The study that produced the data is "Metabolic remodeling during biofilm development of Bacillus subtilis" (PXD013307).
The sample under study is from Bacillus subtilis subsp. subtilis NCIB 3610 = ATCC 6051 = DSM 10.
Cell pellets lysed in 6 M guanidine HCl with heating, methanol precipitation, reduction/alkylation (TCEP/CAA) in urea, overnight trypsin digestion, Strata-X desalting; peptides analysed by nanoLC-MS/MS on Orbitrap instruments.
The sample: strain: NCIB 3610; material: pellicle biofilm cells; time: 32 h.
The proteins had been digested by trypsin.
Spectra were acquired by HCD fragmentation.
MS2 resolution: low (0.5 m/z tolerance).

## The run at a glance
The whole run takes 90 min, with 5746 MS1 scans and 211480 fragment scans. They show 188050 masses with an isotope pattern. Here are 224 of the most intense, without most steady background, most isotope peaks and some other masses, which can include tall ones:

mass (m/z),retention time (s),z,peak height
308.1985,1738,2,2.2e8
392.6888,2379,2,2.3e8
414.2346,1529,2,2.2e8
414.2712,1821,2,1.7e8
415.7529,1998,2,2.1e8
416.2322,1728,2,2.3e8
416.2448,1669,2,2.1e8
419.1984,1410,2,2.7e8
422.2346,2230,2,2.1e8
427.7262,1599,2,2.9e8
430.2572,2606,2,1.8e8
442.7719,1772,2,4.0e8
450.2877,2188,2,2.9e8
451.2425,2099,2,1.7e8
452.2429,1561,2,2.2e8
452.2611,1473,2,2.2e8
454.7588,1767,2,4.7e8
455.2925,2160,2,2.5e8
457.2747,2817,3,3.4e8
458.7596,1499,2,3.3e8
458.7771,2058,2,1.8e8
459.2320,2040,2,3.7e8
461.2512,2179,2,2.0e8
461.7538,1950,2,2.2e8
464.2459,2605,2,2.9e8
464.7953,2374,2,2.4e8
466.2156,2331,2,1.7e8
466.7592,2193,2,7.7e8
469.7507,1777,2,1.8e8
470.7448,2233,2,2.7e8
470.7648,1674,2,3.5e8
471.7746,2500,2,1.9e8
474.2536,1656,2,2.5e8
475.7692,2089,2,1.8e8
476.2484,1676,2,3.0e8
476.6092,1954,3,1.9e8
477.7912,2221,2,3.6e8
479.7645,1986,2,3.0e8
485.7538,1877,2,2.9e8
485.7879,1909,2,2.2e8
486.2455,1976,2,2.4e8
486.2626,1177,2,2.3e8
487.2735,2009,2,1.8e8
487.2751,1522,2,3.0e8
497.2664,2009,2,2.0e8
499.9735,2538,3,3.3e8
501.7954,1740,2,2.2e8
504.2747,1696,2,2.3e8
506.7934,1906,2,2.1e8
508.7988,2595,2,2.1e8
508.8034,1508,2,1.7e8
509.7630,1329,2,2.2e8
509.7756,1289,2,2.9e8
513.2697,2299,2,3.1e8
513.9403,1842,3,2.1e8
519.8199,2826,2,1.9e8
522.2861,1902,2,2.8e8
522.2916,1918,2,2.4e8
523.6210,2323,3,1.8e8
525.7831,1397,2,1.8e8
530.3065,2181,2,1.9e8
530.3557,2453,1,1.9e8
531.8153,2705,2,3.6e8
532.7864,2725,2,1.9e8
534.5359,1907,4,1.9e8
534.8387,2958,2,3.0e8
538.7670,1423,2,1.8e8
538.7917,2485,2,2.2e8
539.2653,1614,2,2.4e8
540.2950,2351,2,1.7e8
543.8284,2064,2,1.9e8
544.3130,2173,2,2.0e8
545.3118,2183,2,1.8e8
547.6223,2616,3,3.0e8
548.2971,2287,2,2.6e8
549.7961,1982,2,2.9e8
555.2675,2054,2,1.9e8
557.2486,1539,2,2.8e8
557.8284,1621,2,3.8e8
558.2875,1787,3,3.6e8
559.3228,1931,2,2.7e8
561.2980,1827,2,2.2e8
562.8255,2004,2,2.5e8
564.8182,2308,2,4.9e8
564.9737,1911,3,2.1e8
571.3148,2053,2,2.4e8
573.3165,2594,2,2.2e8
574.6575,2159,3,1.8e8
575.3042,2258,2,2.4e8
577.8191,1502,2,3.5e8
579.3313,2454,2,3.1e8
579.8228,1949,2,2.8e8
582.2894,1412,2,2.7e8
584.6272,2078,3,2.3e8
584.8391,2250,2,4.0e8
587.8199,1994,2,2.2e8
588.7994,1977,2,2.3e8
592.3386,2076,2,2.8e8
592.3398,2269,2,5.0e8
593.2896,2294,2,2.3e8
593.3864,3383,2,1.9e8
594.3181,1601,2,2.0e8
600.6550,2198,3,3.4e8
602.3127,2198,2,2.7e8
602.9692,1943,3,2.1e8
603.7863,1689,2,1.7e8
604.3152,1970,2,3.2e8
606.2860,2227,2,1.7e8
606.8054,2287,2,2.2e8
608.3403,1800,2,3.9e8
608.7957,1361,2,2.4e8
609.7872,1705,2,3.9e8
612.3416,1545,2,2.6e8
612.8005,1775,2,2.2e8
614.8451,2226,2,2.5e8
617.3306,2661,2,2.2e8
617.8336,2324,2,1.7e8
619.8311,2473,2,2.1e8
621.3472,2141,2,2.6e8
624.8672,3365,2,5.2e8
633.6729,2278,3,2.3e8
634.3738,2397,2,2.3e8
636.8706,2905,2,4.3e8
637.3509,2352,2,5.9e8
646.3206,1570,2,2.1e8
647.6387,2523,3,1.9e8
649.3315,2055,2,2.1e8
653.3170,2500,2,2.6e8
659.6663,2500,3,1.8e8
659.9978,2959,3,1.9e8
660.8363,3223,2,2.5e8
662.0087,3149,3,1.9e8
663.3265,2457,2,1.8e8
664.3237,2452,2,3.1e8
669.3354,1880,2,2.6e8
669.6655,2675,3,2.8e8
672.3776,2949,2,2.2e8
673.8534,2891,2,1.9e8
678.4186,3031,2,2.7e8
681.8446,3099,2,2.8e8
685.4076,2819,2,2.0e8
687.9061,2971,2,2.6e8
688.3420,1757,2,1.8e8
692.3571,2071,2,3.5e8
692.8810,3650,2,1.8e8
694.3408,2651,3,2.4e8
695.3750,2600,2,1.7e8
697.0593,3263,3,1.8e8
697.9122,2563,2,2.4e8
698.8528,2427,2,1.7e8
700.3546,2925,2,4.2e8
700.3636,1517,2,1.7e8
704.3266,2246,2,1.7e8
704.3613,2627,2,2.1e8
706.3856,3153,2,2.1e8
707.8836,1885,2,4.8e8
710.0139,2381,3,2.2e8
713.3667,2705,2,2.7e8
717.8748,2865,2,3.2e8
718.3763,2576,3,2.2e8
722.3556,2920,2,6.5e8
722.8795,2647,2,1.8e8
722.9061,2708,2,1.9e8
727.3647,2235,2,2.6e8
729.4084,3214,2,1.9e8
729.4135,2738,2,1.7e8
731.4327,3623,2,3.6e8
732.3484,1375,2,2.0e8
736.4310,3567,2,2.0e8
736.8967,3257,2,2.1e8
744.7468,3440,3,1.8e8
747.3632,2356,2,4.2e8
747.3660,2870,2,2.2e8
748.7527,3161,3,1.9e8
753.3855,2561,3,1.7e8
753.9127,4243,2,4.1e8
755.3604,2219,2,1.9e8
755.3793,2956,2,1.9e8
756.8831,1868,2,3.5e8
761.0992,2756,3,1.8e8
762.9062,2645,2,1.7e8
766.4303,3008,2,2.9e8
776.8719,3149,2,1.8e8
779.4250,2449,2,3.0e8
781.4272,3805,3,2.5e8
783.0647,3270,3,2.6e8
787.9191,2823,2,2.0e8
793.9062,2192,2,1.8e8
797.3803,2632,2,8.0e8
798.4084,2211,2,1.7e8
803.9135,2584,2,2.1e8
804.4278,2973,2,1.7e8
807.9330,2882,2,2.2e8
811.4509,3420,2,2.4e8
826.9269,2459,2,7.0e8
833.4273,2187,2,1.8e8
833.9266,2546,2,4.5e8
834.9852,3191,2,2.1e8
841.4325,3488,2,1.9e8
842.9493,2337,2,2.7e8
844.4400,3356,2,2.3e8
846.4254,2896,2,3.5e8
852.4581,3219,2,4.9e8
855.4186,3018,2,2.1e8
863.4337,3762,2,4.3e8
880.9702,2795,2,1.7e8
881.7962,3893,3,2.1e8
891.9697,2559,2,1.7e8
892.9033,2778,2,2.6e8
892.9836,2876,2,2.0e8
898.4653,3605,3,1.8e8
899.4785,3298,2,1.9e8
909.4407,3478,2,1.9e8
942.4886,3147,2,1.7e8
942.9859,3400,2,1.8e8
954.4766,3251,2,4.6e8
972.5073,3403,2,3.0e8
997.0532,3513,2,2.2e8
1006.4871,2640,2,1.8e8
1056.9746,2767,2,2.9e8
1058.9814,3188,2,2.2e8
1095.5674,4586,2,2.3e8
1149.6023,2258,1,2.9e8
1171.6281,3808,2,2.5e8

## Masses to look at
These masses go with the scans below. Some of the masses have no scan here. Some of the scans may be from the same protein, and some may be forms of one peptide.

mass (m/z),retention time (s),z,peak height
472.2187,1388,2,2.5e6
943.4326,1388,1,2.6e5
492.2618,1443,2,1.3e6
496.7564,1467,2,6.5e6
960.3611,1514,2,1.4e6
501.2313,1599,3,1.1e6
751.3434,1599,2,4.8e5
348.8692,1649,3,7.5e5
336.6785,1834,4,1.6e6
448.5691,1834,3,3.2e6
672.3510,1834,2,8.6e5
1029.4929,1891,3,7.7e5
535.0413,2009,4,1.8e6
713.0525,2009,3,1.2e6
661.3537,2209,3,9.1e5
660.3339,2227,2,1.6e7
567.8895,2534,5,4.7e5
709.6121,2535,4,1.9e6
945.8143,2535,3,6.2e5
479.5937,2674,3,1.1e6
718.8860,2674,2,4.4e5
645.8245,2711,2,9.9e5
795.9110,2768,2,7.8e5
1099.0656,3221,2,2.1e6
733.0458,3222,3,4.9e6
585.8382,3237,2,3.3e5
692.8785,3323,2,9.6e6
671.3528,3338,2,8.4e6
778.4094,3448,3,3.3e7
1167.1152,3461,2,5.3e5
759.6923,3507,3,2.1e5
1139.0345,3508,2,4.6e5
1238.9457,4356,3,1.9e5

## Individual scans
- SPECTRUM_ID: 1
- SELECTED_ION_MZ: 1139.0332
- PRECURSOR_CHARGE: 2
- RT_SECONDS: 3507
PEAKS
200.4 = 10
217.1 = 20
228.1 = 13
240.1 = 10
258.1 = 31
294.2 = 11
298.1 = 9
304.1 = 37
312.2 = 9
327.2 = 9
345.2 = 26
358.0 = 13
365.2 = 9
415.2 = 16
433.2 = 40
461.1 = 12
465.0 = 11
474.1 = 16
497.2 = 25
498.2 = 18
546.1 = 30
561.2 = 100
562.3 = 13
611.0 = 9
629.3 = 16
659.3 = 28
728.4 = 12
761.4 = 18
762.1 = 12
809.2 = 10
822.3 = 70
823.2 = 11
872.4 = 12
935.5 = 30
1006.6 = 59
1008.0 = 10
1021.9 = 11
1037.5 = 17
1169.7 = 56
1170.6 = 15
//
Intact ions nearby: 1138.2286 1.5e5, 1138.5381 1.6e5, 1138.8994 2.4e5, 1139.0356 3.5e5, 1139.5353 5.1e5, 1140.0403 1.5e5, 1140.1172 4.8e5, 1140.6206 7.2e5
Sequence: SEQEGYDGELYAIYLLEER (99%)
Peak assignments: 217.1 b2 | 304.1 y2 | 327.2 b3-H2O | 345.2 b3 | 415.2 y3-H2O | 433.2 y3 | 474.1 b4 | 546.1 y4 | 659.3 y5 | 809.2 b7 | 822.3 y6 | 823.2 y6 M+1 | 935.5 y7 | 1006.6 y8 | 1169.7 y9 | 1170.6 y9 M+1

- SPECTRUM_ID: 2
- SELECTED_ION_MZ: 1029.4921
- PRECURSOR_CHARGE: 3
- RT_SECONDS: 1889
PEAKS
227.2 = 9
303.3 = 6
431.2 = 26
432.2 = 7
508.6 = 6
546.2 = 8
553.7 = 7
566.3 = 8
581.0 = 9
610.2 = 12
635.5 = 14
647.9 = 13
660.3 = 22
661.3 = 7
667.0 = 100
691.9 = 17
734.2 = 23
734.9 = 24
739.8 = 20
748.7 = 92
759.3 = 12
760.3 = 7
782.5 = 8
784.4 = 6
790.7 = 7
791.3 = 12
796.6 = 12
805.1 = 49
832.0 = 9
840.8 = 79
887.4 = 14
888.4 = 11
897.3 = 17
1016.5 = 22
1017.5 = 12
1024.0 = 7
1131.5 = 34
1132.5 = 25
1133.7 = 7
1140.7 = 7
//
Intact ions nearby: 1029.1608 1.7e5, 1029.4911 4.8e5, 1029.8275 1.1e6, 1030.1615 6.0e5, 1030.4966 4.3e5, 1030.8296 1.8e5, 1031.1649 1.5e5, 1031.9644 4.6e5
Sequence: IINQSNHHSEGDYIALYDEQVNDQKR (99%)
Peak assignments: 227.2 b2 | 303.3 y2 | 431.2 y3 | 432.2 y3 M+1 | 508.6 y8++ | 546.2 y4 | 566.3 y9++ | 581.0 b10++ | 647.9 y10++ | 660.3 y5 | 661.3 y5 M+1 | 667.0 b12++ | 734.2 b19+++ | 748.7 b13++ | 759.3 y6 | 760.3 y6 M+1 | 796.6 y13++ | 805.1 b14++ | 840.8 b15++ | 887.4 y7 | 897.3 b16++ | 1016.5 y8 | 1017.5 y8 M+1 | 1131.5 y9 | 1132.5 y9 M+1 | 1140.7 y19++

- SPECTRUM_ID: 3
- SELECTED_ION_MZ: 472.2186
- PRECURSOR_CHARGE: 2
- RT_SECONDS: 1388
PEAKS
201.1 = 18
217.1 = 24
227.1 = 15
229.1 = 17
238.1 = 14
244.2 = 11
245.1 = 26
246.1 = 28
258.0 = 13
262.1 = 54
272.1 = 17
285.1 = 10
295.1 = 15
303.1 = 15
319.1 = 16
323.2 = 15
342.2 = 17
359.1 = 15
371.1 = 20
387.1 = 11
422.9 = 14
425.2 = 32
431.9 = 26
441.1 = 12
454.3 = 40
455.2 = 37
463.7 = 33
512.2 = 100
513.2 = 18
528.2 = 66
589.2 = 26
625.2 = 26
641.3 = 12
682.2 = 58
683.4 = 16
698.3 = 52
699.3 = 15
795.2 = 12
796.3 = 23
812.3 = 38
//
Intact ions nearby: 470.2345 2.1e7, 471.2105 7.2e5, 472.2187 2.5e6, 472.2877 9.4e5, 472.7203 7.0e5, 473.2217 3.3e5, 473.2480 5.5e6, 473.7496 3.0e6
Sequence: M(+15.99)NGLSYSR (99%)
Peak assignments: 244.2 y2-H2O or b2-H2O | 245.1 b2-NH3 or y2-NH3 | 262.1 y2 or b2 | 319.1 b3 | 425.2 y3 | 512.2 y4 | 513.2 y4 M+1 | 625.2 y5 | 682.2 y6 | 683.4 y6 M+1 | 796.3 y7

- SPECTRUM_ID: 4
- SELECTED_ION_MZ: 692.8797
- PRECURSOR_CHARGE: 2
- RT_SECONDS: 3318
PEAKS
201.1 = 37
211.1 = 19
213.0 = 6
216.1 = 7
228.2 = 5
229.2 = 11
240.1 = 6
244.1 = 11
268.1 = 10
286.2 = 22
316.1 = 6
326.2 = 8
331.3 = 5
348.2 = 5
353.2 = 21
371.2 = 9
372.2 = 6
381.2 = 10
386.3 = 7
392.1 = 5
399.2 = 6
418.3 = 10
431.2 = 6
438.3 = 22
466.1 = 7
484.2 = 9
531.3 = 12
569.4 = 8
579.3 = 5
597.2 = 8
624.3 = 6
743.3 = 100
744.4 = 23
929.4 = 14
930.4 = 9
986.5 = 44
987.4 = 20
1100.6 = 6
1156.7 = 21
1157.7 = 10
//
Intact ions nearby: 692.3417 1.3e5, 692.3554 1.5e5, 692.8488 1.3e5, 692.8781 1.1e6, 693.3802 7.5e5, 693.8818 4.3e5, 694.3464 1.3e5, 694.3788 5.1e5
Sequence: EVGLGWPDLSALK (99%)
Peak assignments: 201.1 a2 | 211.1 b2-H2O | 229.2 b2 | 268.1 b3-H2O | 286.2 b3 | 331.3 y3 | 371.2 a4 | 381.2 b4-H2O | 399.2 b4 | 418.3 y4 | 438.3 b5-H2O | 531.3 y5 | 624.3 b6-H2O | 743.3 y7 | 744.4 y7 M+1 | 929.4 y8 | 930.4 y8 M+1 | 986.5 y9 | 987.4 y9 M+1 | 1156.7 y11 | 1157.7 y11 M+1

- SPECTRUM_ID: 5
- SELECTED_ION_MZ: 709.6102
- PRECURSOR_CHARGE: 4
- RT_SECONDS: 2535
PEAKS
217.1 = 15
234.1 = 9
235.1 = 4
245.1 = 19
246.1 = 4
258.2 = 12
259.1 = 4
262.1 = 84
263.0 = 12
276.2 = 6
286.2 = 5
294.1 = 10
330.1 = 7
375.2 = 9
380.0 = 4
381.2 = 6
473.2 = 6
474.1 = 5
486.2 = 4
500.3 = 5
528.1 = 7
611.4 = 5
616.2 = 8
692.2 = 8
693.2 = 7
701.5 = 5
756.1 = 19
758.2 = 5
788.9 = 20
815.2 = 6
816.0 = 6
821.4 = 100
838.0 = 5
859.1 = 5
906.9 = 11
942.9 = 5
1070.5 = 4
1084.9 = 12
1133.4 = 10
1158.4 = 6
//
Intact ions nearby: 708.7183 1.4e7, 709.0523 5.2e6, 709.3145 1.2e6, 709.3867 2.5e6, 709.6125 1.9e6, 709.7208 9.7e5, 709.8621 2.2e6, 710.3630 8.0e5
Sequence: FNIPVSGTHAHALVQAYRDEYTAFK (90%)
Peak assignments: 234.1 a2 | 245.1 b2-NH3 | 262.1 b2 | 276.2 y2-H2O | 294.1 y2 | 375.2 b3 | 611.4 y5-H2O | 756.1 y20+++ | 758.2 y6 | 788.9 y21+++ | 821.4 y22+++ | 838.0 y14++ | 906.9 y15++ | 1133.4 y20++ or a11

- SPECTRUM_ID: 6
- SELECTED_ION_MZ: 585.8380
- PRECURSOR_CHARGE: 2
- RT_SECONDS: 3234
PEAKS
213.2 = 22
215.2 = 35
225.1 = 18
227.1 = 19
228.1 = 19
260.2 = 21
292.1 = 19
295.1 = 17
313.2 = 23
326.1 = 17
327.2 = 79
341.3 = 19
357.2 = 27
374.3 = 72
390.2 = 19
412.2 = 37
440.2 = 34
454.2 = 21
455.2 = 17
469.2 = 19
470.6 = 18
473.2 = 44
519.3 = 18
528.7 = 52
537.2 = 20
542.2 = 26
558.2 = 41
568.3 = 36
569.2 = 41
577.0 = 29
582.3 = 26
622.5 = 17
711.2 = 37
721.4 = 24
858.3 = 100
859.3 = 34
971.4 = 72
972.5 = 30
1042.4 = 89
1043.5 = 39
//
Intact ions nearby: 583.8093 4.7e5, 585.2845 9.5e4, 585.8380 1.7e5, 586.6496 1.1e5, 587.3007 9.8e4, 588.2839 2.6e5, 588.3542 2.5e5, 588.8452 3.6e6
Sequence: KAIFELFFR (99%)
Peak assignments: 292.1 y4++ | 295.1 b3-H2O | 313.2 b3 | 469.2 y3 | 577.0 prec-H2O++ | 582.3 y4 | 711.2 y5 | 858.3 y6 | 859.3 y6 M+1 | 971.4 y7 | 972.5 y7 M+1 | 1042.4 y8 | 1043.5 y8 M+1

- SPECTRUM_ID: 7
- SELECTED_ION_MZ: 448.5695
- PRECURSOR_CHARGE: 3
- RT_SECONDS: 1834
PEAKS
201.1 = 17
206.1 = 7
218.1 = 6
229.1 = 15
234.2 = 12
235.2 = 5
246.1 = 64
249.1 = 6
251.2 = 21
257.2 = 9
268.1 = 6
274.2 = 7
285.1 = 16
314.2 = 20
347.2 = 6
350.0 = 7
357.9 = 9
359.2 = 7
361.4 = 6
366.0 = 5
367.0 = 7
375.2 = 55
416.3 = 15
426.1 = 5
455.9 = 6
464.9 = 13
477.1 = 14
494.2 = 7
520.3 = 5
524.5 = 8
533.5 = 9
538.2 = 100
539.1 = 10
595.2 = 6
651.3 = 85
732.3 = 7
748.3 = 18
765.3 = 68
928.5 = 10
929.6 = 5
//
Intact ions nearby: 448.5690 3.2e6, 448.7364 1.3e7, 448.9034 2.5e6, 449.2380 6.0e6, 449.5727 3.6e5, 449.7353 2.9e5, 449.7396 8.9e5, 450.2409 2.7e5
Sequence: MFHPVHTFISK (99%)
Peak assignments: 234.2 y2 | 251.2 a2 | 257.2 b4++ | 347.2 y3 | 357.9 y6-H2O++ | 375.2 b6++ | 416.3 b3 or y7++ | 455.9 y8-H2O++ | 464.9 y8++ | 494.2 y4 | 524.5 y9-H2O++ | 533.5 y9++ | 928.5 y8 | 929.6 y8 M+1

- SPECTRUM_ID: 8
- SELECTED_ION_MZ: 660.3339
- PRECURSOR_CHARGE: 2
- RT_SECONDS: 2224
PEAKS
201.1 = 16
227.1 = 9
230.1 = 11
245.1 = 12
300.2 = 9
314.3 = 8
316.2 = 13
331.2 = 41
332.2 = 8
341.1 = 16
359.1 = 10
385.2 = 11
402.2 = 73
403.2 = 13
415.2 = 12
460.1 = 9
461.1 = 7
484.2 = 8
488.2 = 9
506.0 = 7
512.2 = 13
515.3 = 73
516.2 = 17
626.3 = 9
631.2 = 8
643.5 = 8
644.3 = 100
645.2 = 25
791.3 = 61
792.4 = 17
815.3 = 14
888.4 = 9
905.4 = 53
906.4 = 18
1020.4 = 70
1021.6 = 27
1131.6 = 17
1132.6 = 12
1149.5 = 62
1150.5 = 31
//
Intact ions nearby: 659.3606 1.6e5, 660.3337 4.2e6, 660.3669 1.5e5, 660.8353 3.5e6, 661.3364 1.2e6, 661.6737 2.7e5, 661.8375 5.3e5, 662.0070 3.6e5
Sequence: VAEDNFEIAGVR (99%)
Peak assignments: 300.2 b3 | 331.2 y3 | 385.2 y4-NH3 | 402.2 y4 | 403.2 y4 M+1 | 415.2 b4 | 512.2 b5-NH3 | 515.3 y5 | 516.2 y5 M+1 | 626.3 y6-H2O | 644.3 y6 | 645.2 y6 M+1 | 791.3 y7 | 792.4 y7 M+1 | 888.4 y8-NH3 | 905.4 y8 | 906.4 y8 M+1 | 1020.4 y9 | 1021.6 y9 M+1 | 1131.6 y10-H2O | 1132.6 y10-H2O M+1 | 1149.5 y10 | 1150.5 y10 M+1

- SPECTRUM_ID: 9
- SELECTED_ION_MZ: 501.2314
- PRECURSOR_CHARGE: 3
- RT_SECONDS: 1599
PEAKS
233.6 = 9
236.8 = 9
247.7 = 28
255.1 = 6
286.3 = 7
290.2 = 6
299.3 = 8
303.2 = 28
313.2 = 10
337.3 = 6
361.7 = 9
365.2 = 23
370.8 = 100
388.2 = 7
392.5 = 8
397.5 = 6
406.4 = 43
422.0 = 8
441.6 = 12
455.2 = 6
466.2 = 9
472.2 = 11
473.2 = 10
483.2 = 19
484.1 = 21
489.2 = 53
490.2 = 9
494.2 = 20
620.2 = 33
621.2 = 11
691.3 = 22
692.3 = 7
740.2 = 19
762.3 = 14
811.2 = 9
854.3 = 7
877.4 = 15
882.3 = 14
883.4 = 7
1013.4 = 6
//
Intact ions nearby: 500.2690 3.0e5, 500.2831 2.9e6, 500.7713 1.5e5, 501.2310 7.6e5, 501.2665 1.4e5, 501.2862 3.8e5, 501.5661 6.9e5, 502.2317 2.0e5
Sequence: RAHEMDAAMWGAR (99%)
Peak assignments: 247.7 b4++ or b6+++ | 303.2 y3 | 313.2 b5++ | 361.7 b6-H2O++ | 365.2 b3 | 370.8 b6++ | 406.4 b7++ | 441.6 b8++ | 466.2 a4 | 472.2 y4-NH3 | 489.2 y4 | 490.2 y4 M+1 | 494.2 b4 | 620.2 y5 | 621.2 y5 M+1 | 691.3 y6 | 692.3 y6 M+1 | 740.2 b6 | 762.3 y7 | 811.2 b7 | 854.3 a8 | 877.4 y8 | 882.3 b8 | 883.4 b8 M+1 | 1013.4 b9

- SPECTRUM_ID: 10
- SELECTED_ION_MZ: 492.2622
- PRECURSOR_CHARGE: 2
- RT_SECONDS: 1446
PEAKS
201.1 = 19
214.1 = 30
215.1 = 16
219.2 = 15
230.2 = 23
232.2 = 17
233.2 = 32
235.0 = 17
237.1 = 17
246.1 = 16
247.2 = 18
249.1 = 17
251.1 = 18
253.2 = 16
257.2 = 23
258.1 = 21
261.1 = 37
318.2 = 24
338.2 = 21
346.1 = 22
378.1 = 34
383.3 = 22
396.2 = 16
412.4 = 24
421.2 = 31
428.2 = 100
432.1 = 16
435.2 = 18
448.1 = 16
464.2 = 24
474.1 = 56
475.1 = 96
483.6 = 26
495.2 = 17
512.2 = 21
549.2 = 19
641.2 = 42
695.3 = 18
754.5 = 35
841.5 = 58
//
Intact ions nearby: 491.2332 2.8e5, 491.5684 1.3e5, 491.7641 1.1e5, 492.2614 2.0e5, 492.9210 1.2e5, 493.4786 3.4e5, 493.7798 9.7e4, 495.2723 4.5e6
Sequence: no reliable match

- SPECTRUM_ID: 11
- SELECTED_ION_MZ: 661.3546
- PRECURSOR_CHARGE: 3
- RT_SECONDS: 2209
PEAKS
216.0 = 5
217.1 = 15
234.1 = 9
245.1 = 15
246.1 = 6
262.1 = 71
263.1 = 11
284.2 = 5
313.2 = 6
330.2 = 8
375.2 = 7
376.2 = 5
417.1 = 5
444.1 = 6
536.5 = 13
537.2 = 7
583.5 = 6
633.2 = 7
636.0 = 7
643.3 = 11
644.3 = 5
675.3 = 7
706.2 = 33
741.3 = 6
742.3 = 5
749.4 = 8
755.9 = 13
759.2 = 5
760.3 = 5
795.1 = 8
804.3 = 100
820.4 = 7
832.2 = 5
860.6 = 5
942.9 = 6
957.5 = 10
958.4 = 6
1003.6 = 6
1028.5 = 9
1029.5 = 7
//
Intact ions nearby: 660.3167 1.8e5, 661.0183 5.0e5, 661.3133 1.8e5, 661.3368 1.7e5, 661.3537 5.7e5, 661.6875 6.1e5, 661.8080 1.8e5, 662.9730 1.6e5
Sequence: FNIPVSGTHAHALVQAYR with an M+1 precursor (99%)
Peak assignments: 234.1 a2 | 245.1 b2-NH3 | 262.1 b2 | 330.2 b6++ | 536.5 y15+++ | 583.5 y10++ | 706.2 y13++ | 749.4 y6 | 804.3 y15++ | 820.4 y7 | 860.6 y16++ | 957.5 y8 | 958.4 y8 M+1 | 1028.5 y9 | 1029.5 y9 M+1

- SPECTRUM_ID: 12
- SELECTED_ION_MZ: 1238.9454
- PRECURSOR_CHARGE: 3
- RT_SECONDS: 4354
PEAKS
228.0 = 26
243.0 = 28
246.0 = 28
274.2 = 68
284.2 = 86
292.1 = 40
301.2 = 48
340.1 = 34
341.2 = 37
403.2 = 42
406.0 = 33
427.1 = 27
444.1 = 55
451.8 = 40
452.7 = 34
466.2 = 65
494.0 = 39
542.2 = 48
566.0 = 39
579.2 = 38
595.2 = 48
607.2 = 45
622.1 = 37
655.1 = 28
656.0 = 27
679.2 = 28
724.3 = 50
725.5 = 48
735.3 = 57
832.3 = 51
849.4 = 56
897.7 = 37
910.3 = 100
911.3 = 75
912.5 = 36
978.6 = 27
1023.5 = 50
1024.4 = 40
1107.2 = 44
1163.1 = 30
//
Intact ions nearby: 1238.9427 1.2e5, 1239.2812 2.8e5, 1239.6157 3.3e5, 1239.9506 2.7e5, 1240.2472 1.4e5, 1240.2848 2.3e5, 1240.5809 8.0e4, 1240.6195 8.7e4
Sequence: GILC(+57.02)YQNPEISDIQQYVQDNLSLLWEEYKR (90%)
Peak assignments: 284.2 b3 | 427.1 b4-NH3 | 444.1 b4 | 466.2 y3 | 595.2 y4 | 607.2 b5 | 724.3 y5 | 735.3 b6 | 832.3 b7-NH3 | 849.4 b7 | 910.3 y6 | 978.6 y15++ | 1023.5 y7 | 1024.4 y7 M+1 | 1163.1 y18++

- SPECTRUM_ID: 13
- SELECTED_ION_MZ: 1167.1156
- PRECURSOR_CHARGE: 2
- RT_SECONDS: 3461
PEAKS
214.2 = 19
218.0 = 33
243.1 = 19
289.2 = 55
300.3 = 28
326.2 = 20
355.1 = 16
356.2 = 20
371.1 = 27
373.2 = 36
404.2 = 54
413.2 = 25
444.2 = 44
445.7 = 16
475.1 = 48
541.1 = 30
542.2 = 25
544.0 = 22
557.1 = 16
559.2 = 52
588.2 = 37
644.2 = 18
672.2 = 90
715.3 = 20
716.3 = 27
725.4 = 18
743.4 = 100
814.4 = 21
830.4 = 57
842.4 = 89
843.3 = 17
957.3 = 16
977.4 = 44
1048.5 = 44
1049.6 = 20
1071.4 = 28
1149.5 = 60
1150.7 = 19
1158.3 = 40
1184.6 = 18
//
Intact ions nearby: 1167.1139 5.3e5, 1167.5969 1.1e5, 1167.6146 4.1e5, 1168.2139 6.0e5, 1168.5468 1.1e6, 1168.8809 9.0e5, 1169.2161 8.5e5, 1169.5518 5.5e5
Sequence: KMLADLAVNDLTAFNQLADAAK (99%)
Peak assignments: 218.0 y2 | 243.1 b2-NH3 | 289.2 y3 | 355.1 b3-H2O | 356.2 b3-NH3 | 373.2 b3 | 404.2 y4 | 444.2 b4 | 475.1 y5 | 541.1 b5-H2O | 559.2 b5 | 588.2 y6 | 644.2 a6 | 672.2 b6 | 715.3 a7 | 716.3 y7 | 725.4 b7-H2O | 743.4 b7 | 814.4 a8 | 830.4 y8 | 842.4 b8 | 843.3 b8 M+1 | 977.4 y9 | 1048.5 y10 | 1049.6 y10 M+1 | 1071.4 b10 | 1149.5 y11 | 1150.7 y11 M+1 | 1158.3 prec-H2O++ | 1184.6 b11

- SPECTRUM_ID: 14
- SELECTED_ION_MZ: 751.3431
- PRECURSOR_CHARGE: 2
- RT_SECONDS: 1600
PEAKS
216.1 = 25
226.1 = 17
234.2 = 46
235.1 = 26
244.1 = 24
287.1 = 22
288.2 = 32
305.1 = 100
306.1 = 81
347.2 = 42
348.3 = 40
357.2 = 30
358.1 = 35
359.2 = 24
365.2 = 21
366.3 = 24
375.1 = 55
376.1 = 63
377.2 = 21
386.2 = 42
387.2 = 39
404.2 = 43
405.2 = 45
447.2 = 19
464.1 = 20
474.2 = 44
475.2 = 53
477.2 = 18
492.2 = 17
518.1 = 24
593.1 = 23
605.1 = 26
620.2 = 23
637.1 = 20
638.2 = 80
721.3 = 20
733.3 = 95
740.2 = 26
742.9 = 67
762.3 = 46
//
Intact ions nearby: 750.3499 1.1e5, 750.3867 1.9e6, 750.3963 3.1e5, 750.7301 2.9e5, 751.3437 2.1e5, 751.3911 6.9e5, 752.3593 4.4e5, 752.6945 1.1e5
The same neutral mass as scan 9, at another charge and at about the same time. Shared peaks include scan 9's b3, b6, y5 and y7.
Sequence: RAHEMDAAMWGAR (90%)
Peak assignments: 347.2 b3-H2O | 365.2 b3 | 477.2 b4-NH3 | 620.2 y5 | 740.2 b6 | 762.3 y7

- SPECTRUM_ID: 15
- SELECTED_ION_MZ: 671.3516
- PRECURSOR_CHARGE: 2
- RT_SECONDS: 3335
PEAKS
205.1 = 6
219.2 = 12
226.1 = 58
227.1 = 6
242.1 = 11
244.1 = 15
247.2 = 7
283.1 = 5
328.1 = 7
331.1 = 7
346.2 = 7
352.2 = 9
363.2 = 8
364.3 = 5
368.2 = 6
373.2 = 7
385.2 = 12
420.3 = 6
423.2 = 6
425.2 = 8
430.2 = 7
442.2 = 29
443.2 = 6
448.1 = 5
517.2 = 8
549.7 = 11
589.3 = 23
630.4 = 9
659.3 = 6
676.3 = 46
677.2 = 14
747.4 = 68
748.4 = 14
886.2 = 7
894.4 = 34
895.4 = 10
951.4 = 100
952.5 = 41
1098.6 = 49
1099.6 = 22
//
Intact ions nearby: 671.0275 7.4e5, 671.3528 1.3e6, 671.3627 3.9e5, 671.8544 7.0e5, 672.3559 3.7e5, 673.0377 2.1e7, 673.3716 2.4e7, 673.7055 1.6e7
Sequence: GSVFGFASFGPIR (99%)
Peak assignments: 226.1 b3-H2O | 244.1 b3 | 363.2 a4 | 368.2 y3-NH3 | 373.2 b4-H2O | 385.2 y3 | 420.3 a5 | 425.2 y4-NH3 | 430.2 b5-H2O | 442.2 y4 | 443.2 y4 M+1 | 448.1 b5 | 549.7 y10++ | 589.3 y5 | 659.3 y6-NH3 | 676.3 y6 | 677.2 y6 M+1 | 747.4 y7 | 748.4 y7 M+1 | 894.4 y8 | 895.4 y8 M+1 | 951.4 y9 | 952.5 y9 M+1 | 1098.6 y10 | 1099.6 y10 M+1

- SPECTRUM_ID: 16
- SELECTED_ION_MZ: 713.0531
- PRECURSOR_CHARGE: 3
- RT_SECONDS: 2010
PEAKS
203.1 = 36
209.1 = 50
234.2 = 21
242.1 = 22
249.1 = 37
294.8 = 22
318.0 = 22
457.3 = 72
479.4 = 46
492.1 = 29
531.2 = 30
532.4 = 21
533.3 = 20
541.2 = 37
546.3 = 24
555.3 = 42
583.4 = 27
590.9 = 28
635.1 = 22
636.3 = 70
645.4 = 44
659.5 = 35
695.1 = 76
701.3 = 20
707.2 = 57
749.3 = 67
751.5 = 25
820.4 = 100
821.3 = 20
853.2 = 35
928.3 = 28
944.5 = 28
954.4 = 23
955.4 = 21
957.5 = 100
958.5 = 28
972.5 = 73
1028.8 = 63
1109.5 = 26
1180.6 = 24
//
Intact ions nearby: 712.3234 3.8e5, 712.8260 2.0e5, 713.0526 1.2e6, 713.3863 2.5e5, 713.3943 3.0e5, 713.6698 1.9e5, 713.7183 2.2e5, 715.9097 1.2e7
Sequence: RFNIPVSGTHAHALVQAYR (90%)
Peak assignments: 479.4 y8++ | 531.2 b4 | 546.3 b10-H2O++ | 555.3 b10++ | 583.4 y10++ | 590.9 b11++ | 636.3 y5 | 659.5 b12++ | 695.1 b13++ | 707.2 prec-H2O+++ | 749.3 y6 | 751.5 b14++ | 820.4 y7 | 821.3 y7 M+1 | 954.4 b9-H2O | 957.5 y8 | 958.5 y8 M+1 | 972.5 b9 | 1109.5 b10 | 1180.6 b11

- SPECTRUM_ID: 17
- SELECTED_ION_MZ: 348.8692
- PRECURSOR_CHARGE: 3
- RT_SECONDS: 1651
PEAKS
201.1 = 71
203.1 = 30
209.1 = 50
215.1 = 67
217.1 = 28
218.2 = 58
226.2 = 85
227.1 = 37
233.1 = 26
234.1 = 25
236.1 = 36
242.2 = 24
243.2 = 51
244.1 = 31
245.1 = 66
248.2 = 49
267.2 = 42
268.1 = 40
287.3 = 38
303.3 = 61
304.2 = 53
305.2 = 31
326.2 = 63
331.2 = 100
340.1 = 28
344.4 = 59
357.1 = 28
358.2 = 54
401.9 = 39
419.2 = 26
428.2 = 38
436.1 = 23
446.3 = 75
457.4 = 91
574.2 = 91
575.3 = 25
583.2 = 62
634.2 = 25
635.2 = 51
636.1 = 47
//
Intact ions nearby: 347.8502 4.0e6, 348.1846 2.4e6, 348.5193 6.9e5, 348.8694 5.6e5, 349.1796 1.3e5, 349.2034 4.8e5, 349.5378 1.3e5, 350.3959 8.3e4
Sequence: LEDIKDIAK (99%)
Peak assignments: 215.1 a2 | 218.2 y2 | 236.1 b4++ | 243.2 b2 | 331.2 y3 | 340.1 b3-H2O | 344.4 y6++ | 358.2 b3 | 401.9 y7++ | 446.3 y4

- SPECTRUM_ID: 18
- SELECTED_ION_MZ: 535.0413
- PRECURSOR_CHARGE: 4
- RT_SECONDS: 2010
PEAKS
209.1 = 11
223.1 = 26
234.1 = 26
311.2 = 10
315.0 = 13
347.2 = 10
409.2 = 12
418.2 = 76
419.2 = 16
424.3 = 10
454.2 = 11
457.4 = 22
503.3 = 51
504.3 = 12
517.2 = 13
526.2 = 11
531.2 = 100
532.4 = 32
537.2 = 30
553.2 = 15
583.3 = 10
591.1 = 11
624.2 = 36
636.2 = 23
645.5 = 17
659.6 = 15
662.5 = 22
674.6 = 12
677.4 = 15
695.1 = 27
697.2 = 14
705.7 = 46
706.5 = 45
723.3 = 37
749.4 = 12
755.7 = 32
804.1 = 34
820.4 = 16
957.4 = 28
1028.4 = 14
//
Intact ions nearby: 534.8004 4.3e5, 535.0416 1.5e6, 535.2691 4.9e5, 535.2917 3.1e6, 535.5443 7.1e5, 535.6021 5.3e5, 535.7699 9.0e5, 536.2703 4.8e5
Same neutral mass as scan 16, at another charge and at about the same time. Shared peaks include scan 16's b11++, b12++, b13++, y5, y6, y7, y8 and y10++.
Sequence: RFNIPVSGTHAHALVQAYR (99%)
Peak assignments: 409.2 y3 | 418.2 b3 | 419.2 b3 M+1 | 503.3 a4 | 531.2 b4 | 532.4 b4 M+1 | 537.2 y4 | 583.3 y10++ | 591.1 b11++ | 636.2 y5 | 659.6 b12++ | 662.5 y12++ | 695.1 b13++ | 705.7 y13++ | 749.4 y6 | 755.7 y14++ | 804.1 y15++ | 820.4 y7 | 957.4 y8 | 1028.4 y9

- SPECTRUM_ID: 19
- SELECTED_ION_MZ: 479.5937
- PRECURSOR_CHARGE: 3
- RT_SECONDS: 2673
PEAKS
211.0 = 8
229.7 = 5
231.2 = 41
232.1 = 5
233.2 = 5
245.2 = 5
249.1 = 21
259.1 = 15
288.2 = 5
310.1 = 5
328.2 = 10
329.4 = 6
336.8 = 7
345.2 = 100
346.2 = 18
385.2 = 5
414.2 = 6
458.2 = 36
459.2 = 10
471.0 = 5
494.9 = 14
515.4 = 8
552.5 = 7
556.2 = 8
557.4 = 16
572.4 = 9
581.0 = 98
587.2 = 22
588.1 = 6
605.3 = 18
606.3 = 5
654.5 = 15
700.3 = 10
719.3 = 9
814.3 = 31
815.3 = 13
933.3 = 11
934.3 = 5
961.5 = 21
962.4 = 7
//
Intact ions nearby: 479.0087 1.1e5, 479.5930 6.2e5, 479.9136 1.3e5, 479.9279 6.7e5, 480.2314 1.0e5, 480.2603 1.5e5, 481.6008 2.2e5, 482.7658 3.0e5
Sequence: EFGDRINFIGIR (99%)
Peak assignments: 229.7 y4++ | 259.1 b2-H2O | 288.2 y2 | 328.2 y3-NH3 | 345.2 y3 | 458.2 y4 | 459.2 y4 M+1 | 494.9 y8++ | 552.5 y9++ | 581.0 y10++ | 587.2 b5-H2O | 605.3 y5 | 606.3 y5 M+1 | 654.5 y11++ | 700.3 b6-H2O | 719.3 y6 | 814.3 b7-H2O | 815.3 b7-H2O M+1

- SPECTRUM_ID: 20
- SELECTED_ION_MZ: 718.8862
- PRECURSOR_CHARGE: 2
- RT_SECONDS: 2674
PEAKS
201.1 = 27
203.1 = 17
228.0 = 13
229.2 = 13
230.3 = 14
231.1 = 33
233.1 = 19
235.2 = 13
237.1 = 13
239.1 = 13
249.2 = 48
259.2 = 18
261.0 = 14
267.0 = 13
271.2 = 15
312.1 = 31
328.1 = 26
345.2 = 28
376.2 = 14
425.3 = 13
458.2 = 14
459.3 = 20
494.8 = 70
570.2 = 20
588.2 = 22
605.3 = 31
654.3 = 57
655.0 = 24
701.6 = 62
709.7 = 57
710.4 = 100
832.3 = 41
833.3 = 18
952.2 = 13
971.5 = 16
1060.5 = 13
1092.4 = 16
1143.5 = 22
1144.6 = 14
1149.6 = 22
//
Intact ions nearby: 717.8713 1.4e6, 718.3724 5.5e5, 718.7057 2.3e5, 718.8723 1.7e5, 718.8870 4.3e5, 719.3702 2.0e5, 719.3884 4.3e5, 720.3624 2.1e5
Same neutral mass as scan 19, at another charge and at about the same time. Recurring here: that scan's y3, y4, y8++ and y11++.
Sequence: EFGDRINFIGIR (99%)
Peak assignments: 249.2 a2 | 259.2 b2-H2O | 271.2 y2-NH3 | 328.1 y3-NH3 | 345.2 y3 | 458.2 y4 | 494.8 y8++ | 588.2 b5-NH3 | 605.3 y5 or b5 | 654.3 y11++ | 709.7 prec-H2O++ | 832.3 y7 or b7 | 971.5 y8-NH3 | 1092.4 b9 | 1143.5 y10-NH3 | 1144.6 y10-NH3 M+1 | 1149.6 b10

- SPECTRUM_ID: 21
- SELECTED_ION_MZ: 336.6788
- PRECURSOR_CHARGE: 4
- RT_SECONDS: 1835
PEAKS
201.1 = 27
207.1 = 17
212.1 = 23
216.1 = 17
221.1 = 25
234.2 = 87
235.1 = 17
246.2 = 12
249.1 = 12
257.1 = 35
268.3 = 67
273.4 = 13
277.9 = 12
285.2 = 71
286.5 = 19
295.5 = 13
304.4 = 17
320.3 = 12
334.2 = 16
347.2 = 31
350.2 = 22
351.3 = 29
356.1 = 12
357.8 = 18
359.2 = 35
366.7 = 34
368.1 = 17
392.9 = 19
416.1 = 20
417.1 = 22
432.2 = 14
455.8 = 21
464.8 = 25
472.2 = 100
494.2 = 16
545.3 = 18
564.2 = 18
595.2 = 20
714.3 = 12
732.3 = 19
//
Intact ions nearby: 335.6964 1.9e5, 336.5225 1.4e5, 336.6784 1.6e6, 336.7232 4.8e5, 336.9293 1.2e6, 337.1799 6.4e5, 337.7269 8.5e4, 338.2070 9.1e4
Same neutral mass as scan 7, at another charge and at about the same time. Shared peaks include scan 7's b4++, y2, y3, y4 and y8++.
Sequence: MFHPVHTFISK (99%)
Peak assignments: 216.1 y2-H2O | 234.2 y2 | 257.1 b4++ | 347.2 y3 | 356.1 y9+++ | 366.7 y6++ | 416.1 b3 or y7++ | 464.8 y8++ | 494.2 y4 | 595.2 y5 | 732.3 y6

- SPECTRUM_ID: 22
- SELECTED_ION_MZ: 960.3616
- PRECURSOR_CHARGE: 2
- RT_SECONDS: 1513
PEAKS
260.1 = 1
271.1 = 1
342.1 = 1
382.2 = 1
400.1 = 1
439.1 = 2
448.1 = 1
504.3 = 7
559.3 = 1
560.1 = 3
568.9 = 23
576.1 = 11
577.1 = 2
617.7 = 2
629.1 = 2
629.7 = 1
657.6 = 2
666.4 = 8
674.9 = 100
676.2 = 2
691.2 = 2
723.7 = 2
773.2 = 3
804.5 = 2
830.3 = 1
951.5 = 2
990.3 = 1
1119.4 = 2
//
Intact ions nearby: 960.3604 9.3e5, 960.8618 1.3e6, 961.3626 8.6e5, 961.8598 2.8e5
Sequence: no reliable match

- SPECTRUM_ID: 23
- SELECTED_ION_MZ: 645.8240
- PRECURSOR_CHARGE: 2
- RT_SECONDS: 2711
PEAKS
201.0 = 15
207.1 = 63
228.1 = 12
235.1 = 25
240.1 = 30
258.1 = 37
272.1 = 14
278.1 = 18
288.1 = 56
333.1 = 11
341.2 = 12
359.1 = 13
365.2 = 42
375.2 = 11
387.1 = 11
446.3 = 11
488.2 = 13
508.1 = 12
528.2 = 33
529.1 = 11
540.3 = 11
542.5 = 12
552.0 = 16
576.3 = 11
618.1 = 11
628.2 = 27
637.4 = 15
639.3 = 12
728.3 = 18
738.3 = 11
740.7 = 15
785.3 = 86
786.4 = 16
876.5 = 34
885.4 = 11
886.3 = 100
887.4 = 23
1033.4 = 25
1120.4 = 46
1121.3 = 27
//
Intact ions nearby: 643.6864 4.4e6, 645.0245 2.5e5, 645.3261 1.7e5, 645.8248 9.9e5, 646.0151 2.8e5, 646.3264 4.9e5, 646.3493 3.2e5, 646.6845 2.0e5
Sequence: GLSFTGSLYSMK (99%)
Peak assignments: 240.1 b3-H2O | 258.1 b3 | 278.1 y2 | 365.2 y3 | 387.1 b4-H2O | 488.2 b5-H2O | 528.2 y4 | 529.1 y4 M+1 | 728.3 y6 | 785.3 y7 | 786.4 y7 M+1 | 886.3 y8 | 887.4 y8 M+1 | 1033.4 y9 | 1120.4 y10 | 1121.3 y10 M+1

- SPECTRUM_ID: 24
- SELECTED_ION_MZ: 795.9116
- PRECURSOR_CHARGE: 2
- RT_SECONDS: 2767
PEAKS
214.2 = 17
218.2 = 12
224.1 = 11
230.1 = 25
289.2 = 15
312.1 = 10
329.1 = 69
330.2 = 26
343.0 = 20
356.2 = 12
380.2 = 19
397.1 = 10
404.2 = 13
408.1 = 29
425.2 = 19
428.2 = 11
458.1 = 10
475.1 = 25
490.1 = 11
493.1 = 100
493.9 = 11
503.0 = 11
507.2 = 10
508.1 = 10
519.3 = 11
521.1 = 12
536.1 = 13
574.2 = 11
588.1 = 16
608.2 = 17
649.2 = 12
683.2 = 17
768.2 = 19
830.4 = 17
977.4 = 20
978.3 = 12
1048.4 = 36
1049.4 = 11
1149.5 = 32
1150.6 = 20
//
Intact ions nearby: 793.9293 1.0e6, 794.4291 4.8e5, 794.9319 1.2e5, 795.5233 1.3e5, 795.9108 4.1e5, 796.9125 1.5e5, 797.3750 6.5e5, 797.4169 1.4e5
Relative to scan 13, the neutral mass is about 742.41 Da lighter. The peaks in common include that scan's y2, y3, y4, y5, y8, y9, y10 and y11. Moved by the same mass: scan 13's b10 to 329.1 (b3 here).
Sequence: VNDLTAFNQLADAAK (99%)
Peak assignments: 214.2 b2 | 218.2 y2 | 289.2 y3 | 312.1 b3-NH3 | 329.1 b3 | 404.2 y4 | 425.2 b4-NH3 | 458.1 y5-NH3 | 475.1 y5 | 830.4 y8 | 977.4 y9 | 978.3 y9 M+1 | 1048.4 y10 | 1049.4 y10 M+1 | 1149.5 y11 | 1150.6 y11 M+1

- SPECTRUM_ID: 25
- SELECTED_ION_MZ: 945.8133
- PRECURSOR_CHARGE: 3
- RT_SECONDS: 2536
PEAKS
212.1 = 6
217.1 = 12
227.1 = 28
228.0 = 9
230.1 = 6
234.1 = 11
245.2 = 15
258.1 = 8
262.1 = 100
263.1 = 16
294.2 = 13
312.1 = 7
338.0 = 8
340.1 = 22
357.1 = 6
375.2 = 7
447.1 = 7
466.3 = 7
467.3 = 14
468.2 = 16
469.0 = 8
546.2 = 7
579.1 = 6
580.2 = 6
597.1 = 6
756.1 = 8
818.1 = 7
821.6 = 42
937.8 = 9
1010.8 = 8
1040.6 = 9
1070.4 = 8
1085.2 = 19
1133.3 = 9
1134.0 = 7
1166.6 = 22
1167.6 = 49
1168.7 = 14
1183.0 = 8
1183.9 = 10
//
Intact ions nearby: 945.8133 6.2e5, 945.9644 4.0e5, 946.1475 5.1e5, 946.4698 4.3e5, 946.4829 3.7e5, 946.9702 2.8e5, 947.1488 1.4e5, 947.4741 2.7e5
The same neutral mass as scan 5, at another charge and at about the same time. Recurring here: scan 5's b2, b3, y2 and y20+++.
Sequence: FNIPVSGTHAHALVQAYRDEYTAFK (90%)
Peak assignments: 234.1 a2 | 245.2 b2-NH3 | 262.1 b2 | 294.2 y2 | 357.1 b3-H2O | 375.2 b3 | 466.3 y4 | 756.1 y20+++ | 1010.8 y17++ | 1133.3 y20++ | 1183.0 y21++

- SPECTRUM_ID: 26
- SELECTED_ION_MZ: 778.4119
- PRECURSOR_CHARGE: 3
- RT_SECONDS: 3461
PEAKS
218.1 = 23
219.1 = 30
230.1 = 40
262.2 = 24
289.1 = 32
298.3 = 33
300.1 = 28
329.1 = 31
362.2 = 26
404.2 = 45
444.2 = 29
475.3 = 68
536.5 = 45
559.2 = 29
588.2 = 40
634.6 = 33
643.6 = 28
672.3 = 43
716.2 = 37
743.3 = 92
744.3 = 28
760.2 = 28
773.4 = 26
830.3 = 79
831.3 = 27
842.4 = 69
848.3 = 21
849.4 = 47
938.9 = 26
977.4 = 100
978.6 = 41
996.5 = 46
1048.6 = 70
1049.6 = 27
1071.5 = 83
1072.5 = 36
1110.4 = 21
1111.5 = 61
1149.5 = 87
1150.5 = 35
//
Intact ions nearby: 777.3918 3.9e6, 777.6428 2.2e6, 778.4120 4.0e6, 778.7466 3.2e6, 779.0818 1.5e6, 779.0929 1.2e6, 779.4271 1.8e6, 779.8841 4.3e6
The same neutral mass as scan 13, at another charge and at about the same time. The peaks in common include scan 13's y4, y5, y6, y7, y8, y9, y10 and y11.
Sequence: KMLADLAVNDLTAFNQLADAAK (99%)
Peak assignments: 218.1 y2 | 289.1 y3 | 404.2 y4 | 444.2 b4 | 475.3 y5 | 536.5 b10++ | 559.2 b5 | 588.2 y6 | 643.6 b12++ | 672.3 b6 | 716.2 y7 | 743.3 b7 | 744.3 b7 M+1 | 830.3 y8 | 842.4 b8 | 977.4 y9 | 978.6 y9 M+1 | 1048.6 y10 | 1049.6 y10 M+1 | 1071.5 b10 | 1072.5 b10 M+1 | 1149.5 y11 | 1150.5 y11 M+1

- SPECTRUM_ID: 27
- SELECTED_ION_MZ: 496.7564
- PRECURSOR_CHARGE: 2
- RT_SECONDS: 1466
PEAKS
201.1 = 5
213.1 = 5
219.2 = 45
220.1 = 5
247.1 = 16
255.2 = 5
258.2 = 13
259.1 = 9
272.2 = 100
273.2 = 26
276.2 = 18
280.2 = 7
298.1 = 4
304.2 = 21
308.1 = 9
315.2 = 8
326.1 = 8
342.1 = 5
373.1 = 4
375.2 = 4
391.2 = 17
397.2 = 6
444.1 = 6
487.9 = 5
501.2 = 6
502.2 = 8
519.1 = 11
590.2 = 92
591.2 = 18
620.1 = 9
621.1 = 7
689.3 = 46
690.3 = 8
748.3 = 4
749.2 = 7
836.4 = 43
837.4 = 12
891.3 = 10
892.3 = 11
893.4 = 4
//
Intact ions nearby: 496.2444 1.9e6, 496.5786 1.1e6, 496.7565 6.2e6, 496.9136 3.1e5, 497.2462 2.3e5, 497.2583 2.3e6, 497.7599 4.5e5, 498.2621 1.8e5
Sequence: GVFVAQDEK (99%)
Peak assignments: 258.2 y2-H2O | 276.2 a3 or y2 | 304.2 b3 | 373.1 y3-H2O | 375.2 a4 | 391.2 y3 | 487.9 prec-H2O++ | 501.2 y4-H2O | 502.2 y4-NH3 | 519.1 y4 | 590.2 y5 | 591.2 y5 M+1 | 689.3 y6 | 690.3 y6 M+1 | 836.4 y7 | 837.4 y7 M+1

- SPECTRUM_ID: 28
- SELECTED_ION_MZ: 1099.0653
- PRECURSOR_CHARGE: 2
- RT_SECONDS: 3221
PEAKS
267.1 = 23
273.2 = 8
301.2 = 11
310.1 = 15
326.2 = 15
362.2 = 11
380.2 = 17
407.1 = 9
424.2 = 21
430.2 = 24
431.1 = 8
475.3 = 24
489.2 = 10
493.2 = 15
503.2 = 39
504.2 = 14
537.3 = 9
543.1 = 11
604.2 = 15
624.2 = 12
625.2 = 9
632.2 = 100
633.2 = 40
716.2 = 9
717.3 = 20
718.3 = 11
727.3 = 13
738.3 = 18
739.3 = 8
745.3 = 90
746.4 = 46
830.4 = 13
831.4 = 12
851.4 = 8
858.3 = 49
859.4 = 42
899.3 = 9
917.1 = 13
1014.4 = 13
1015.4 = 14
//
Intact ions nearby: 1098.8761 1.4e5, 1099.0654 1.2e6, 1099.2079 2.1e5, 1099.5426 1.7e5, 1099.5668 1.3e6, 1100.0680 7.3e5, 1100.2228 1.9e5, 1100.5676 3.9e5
Sequence: TTYHEIIPIDYLNSLNYK (99%)
Peak assignments: 310.1 y2 | 407.1 y3-NH3 | 424.2 y3 | 503.2 b4 | 504.2 b4 M+1 | 537.3 y4 | 604.2 a5 | 624.2 y5 | 632.2 b5 | 633.2 b5 M+1 | 717.3 a6 | 727.3 b6-H2O | 738.3 y6 | 739.3 y6 M+1 | 745.3 b6 | 746.4 b6 M+1 | 830.4 a7 | 851.4 y7 | 858.3 b7 | 1014.4 y8

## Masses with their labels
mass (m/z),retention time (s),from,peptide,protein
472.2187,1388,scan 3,M(+15.99)NGLSYSR,rplT
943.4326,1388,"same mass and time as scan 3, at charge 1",M(+15.99)NGLSYSR,rplT
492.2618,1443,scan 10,not assigned,-
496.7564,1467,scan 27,GVFVAQDEK,yuaI
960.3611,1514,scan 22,not assigned,-
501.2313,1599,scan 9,RAHEMDAAMWGAR,pncB
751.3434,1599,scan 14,RAHEMDAAMWGAR,pncB
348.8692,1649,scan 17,LEDIKDIAK,yuaI
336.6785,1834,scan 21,MFHPVHTFISK,pncB
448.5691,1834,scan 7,MFHPVHTFISK,pncB
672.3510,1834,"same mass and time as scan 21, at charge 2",MFHPVHTFISK,pncB
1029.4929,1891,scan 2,IINQSNHHSEGDYIALYDEQVNDQKR,pncB
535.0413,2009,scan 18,RFNIPVSGTHAHALVQAYR,pncB
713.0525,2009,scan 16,RFNIPVSGTHAHALVQAYR,pncB
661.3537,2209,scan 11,FNIPVSGTHAHALVQAYR with an M+1 precursor,pncB
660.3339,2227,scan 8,VAEDNFEIAGVR,yuaI
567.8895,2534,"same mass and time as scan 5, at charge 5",FNIPVSGTHAHALVQAYRDEYTAFK,pncB
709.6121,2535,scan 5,FNIPVSGTHAHALVQAYRDEYTAFK,pncB
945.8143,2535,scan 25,FNIPVSGTHAHALVQAYRDEYTAFK,pncB
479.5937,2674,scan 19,EFGDRINFIGIR,pncB
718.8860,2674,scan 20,EFGDRINFIGIR,pncB
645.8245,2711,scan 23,GLSFTGSLYSMK,pncB
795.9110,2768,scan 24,VNDLTAFNQLADAAK,rplT
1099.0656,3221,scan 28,TTYHEIIPIDYLNSLNYK,yuaI
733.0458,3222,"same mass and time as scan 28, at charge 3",TTYHEIIPIDYLNSLNYK,yuaI
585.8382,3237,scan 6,KAIFELFFR,pncB
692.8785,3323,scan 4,EVGLGWPDLSALK,yuaI
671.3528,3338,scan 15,GSVFGFASFGPIR,yuaI
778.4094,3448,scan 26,KMLADLAVNDLTAFNQLADAAK,rplT
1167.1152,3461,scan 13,KMLADLAVNDLTAFNQLADAAK,rplT
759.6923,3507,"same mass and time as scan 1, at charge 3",SEQEGYDGELYAIYLLEER,yuaI
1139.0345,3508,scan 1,SEQEGYDGELYAIYLLEER,yuaI
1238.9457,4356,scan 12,GILC(+57.02)YQNPEISDIQQYVQDNLSLLWEEYKR,pncB

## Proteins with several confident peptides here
- Scans 1, 4, 8, 15, 17, 27 and 28: 7 peptides of Uncharacterized N-acetyltransferase YuaI (yuaI, O32075). These scans cover residues 9-17, 25-42, 55-95, 142-153 and 156-168 of its 173 residues.
- Scans 2, 5, 6, 7, 9, 11, 12, 14, 16, 18, 19, 20, 21, 23 and 25: 10 peptides of Nicotinate phosphoribosyltransferase (pncB, O32090). These scans cover residues 35-43, 93-104, 165-177, 195-220, 252-263, 368-393, 396-406 and 424-453 of its 490 residues.
- Scans 3, 13, 24 and 26: 3 peptides of Large ribosomal subunit protein bL20 (rplT, P55873). These scans cover residues 71-78 and 93-114 of its 119 residues.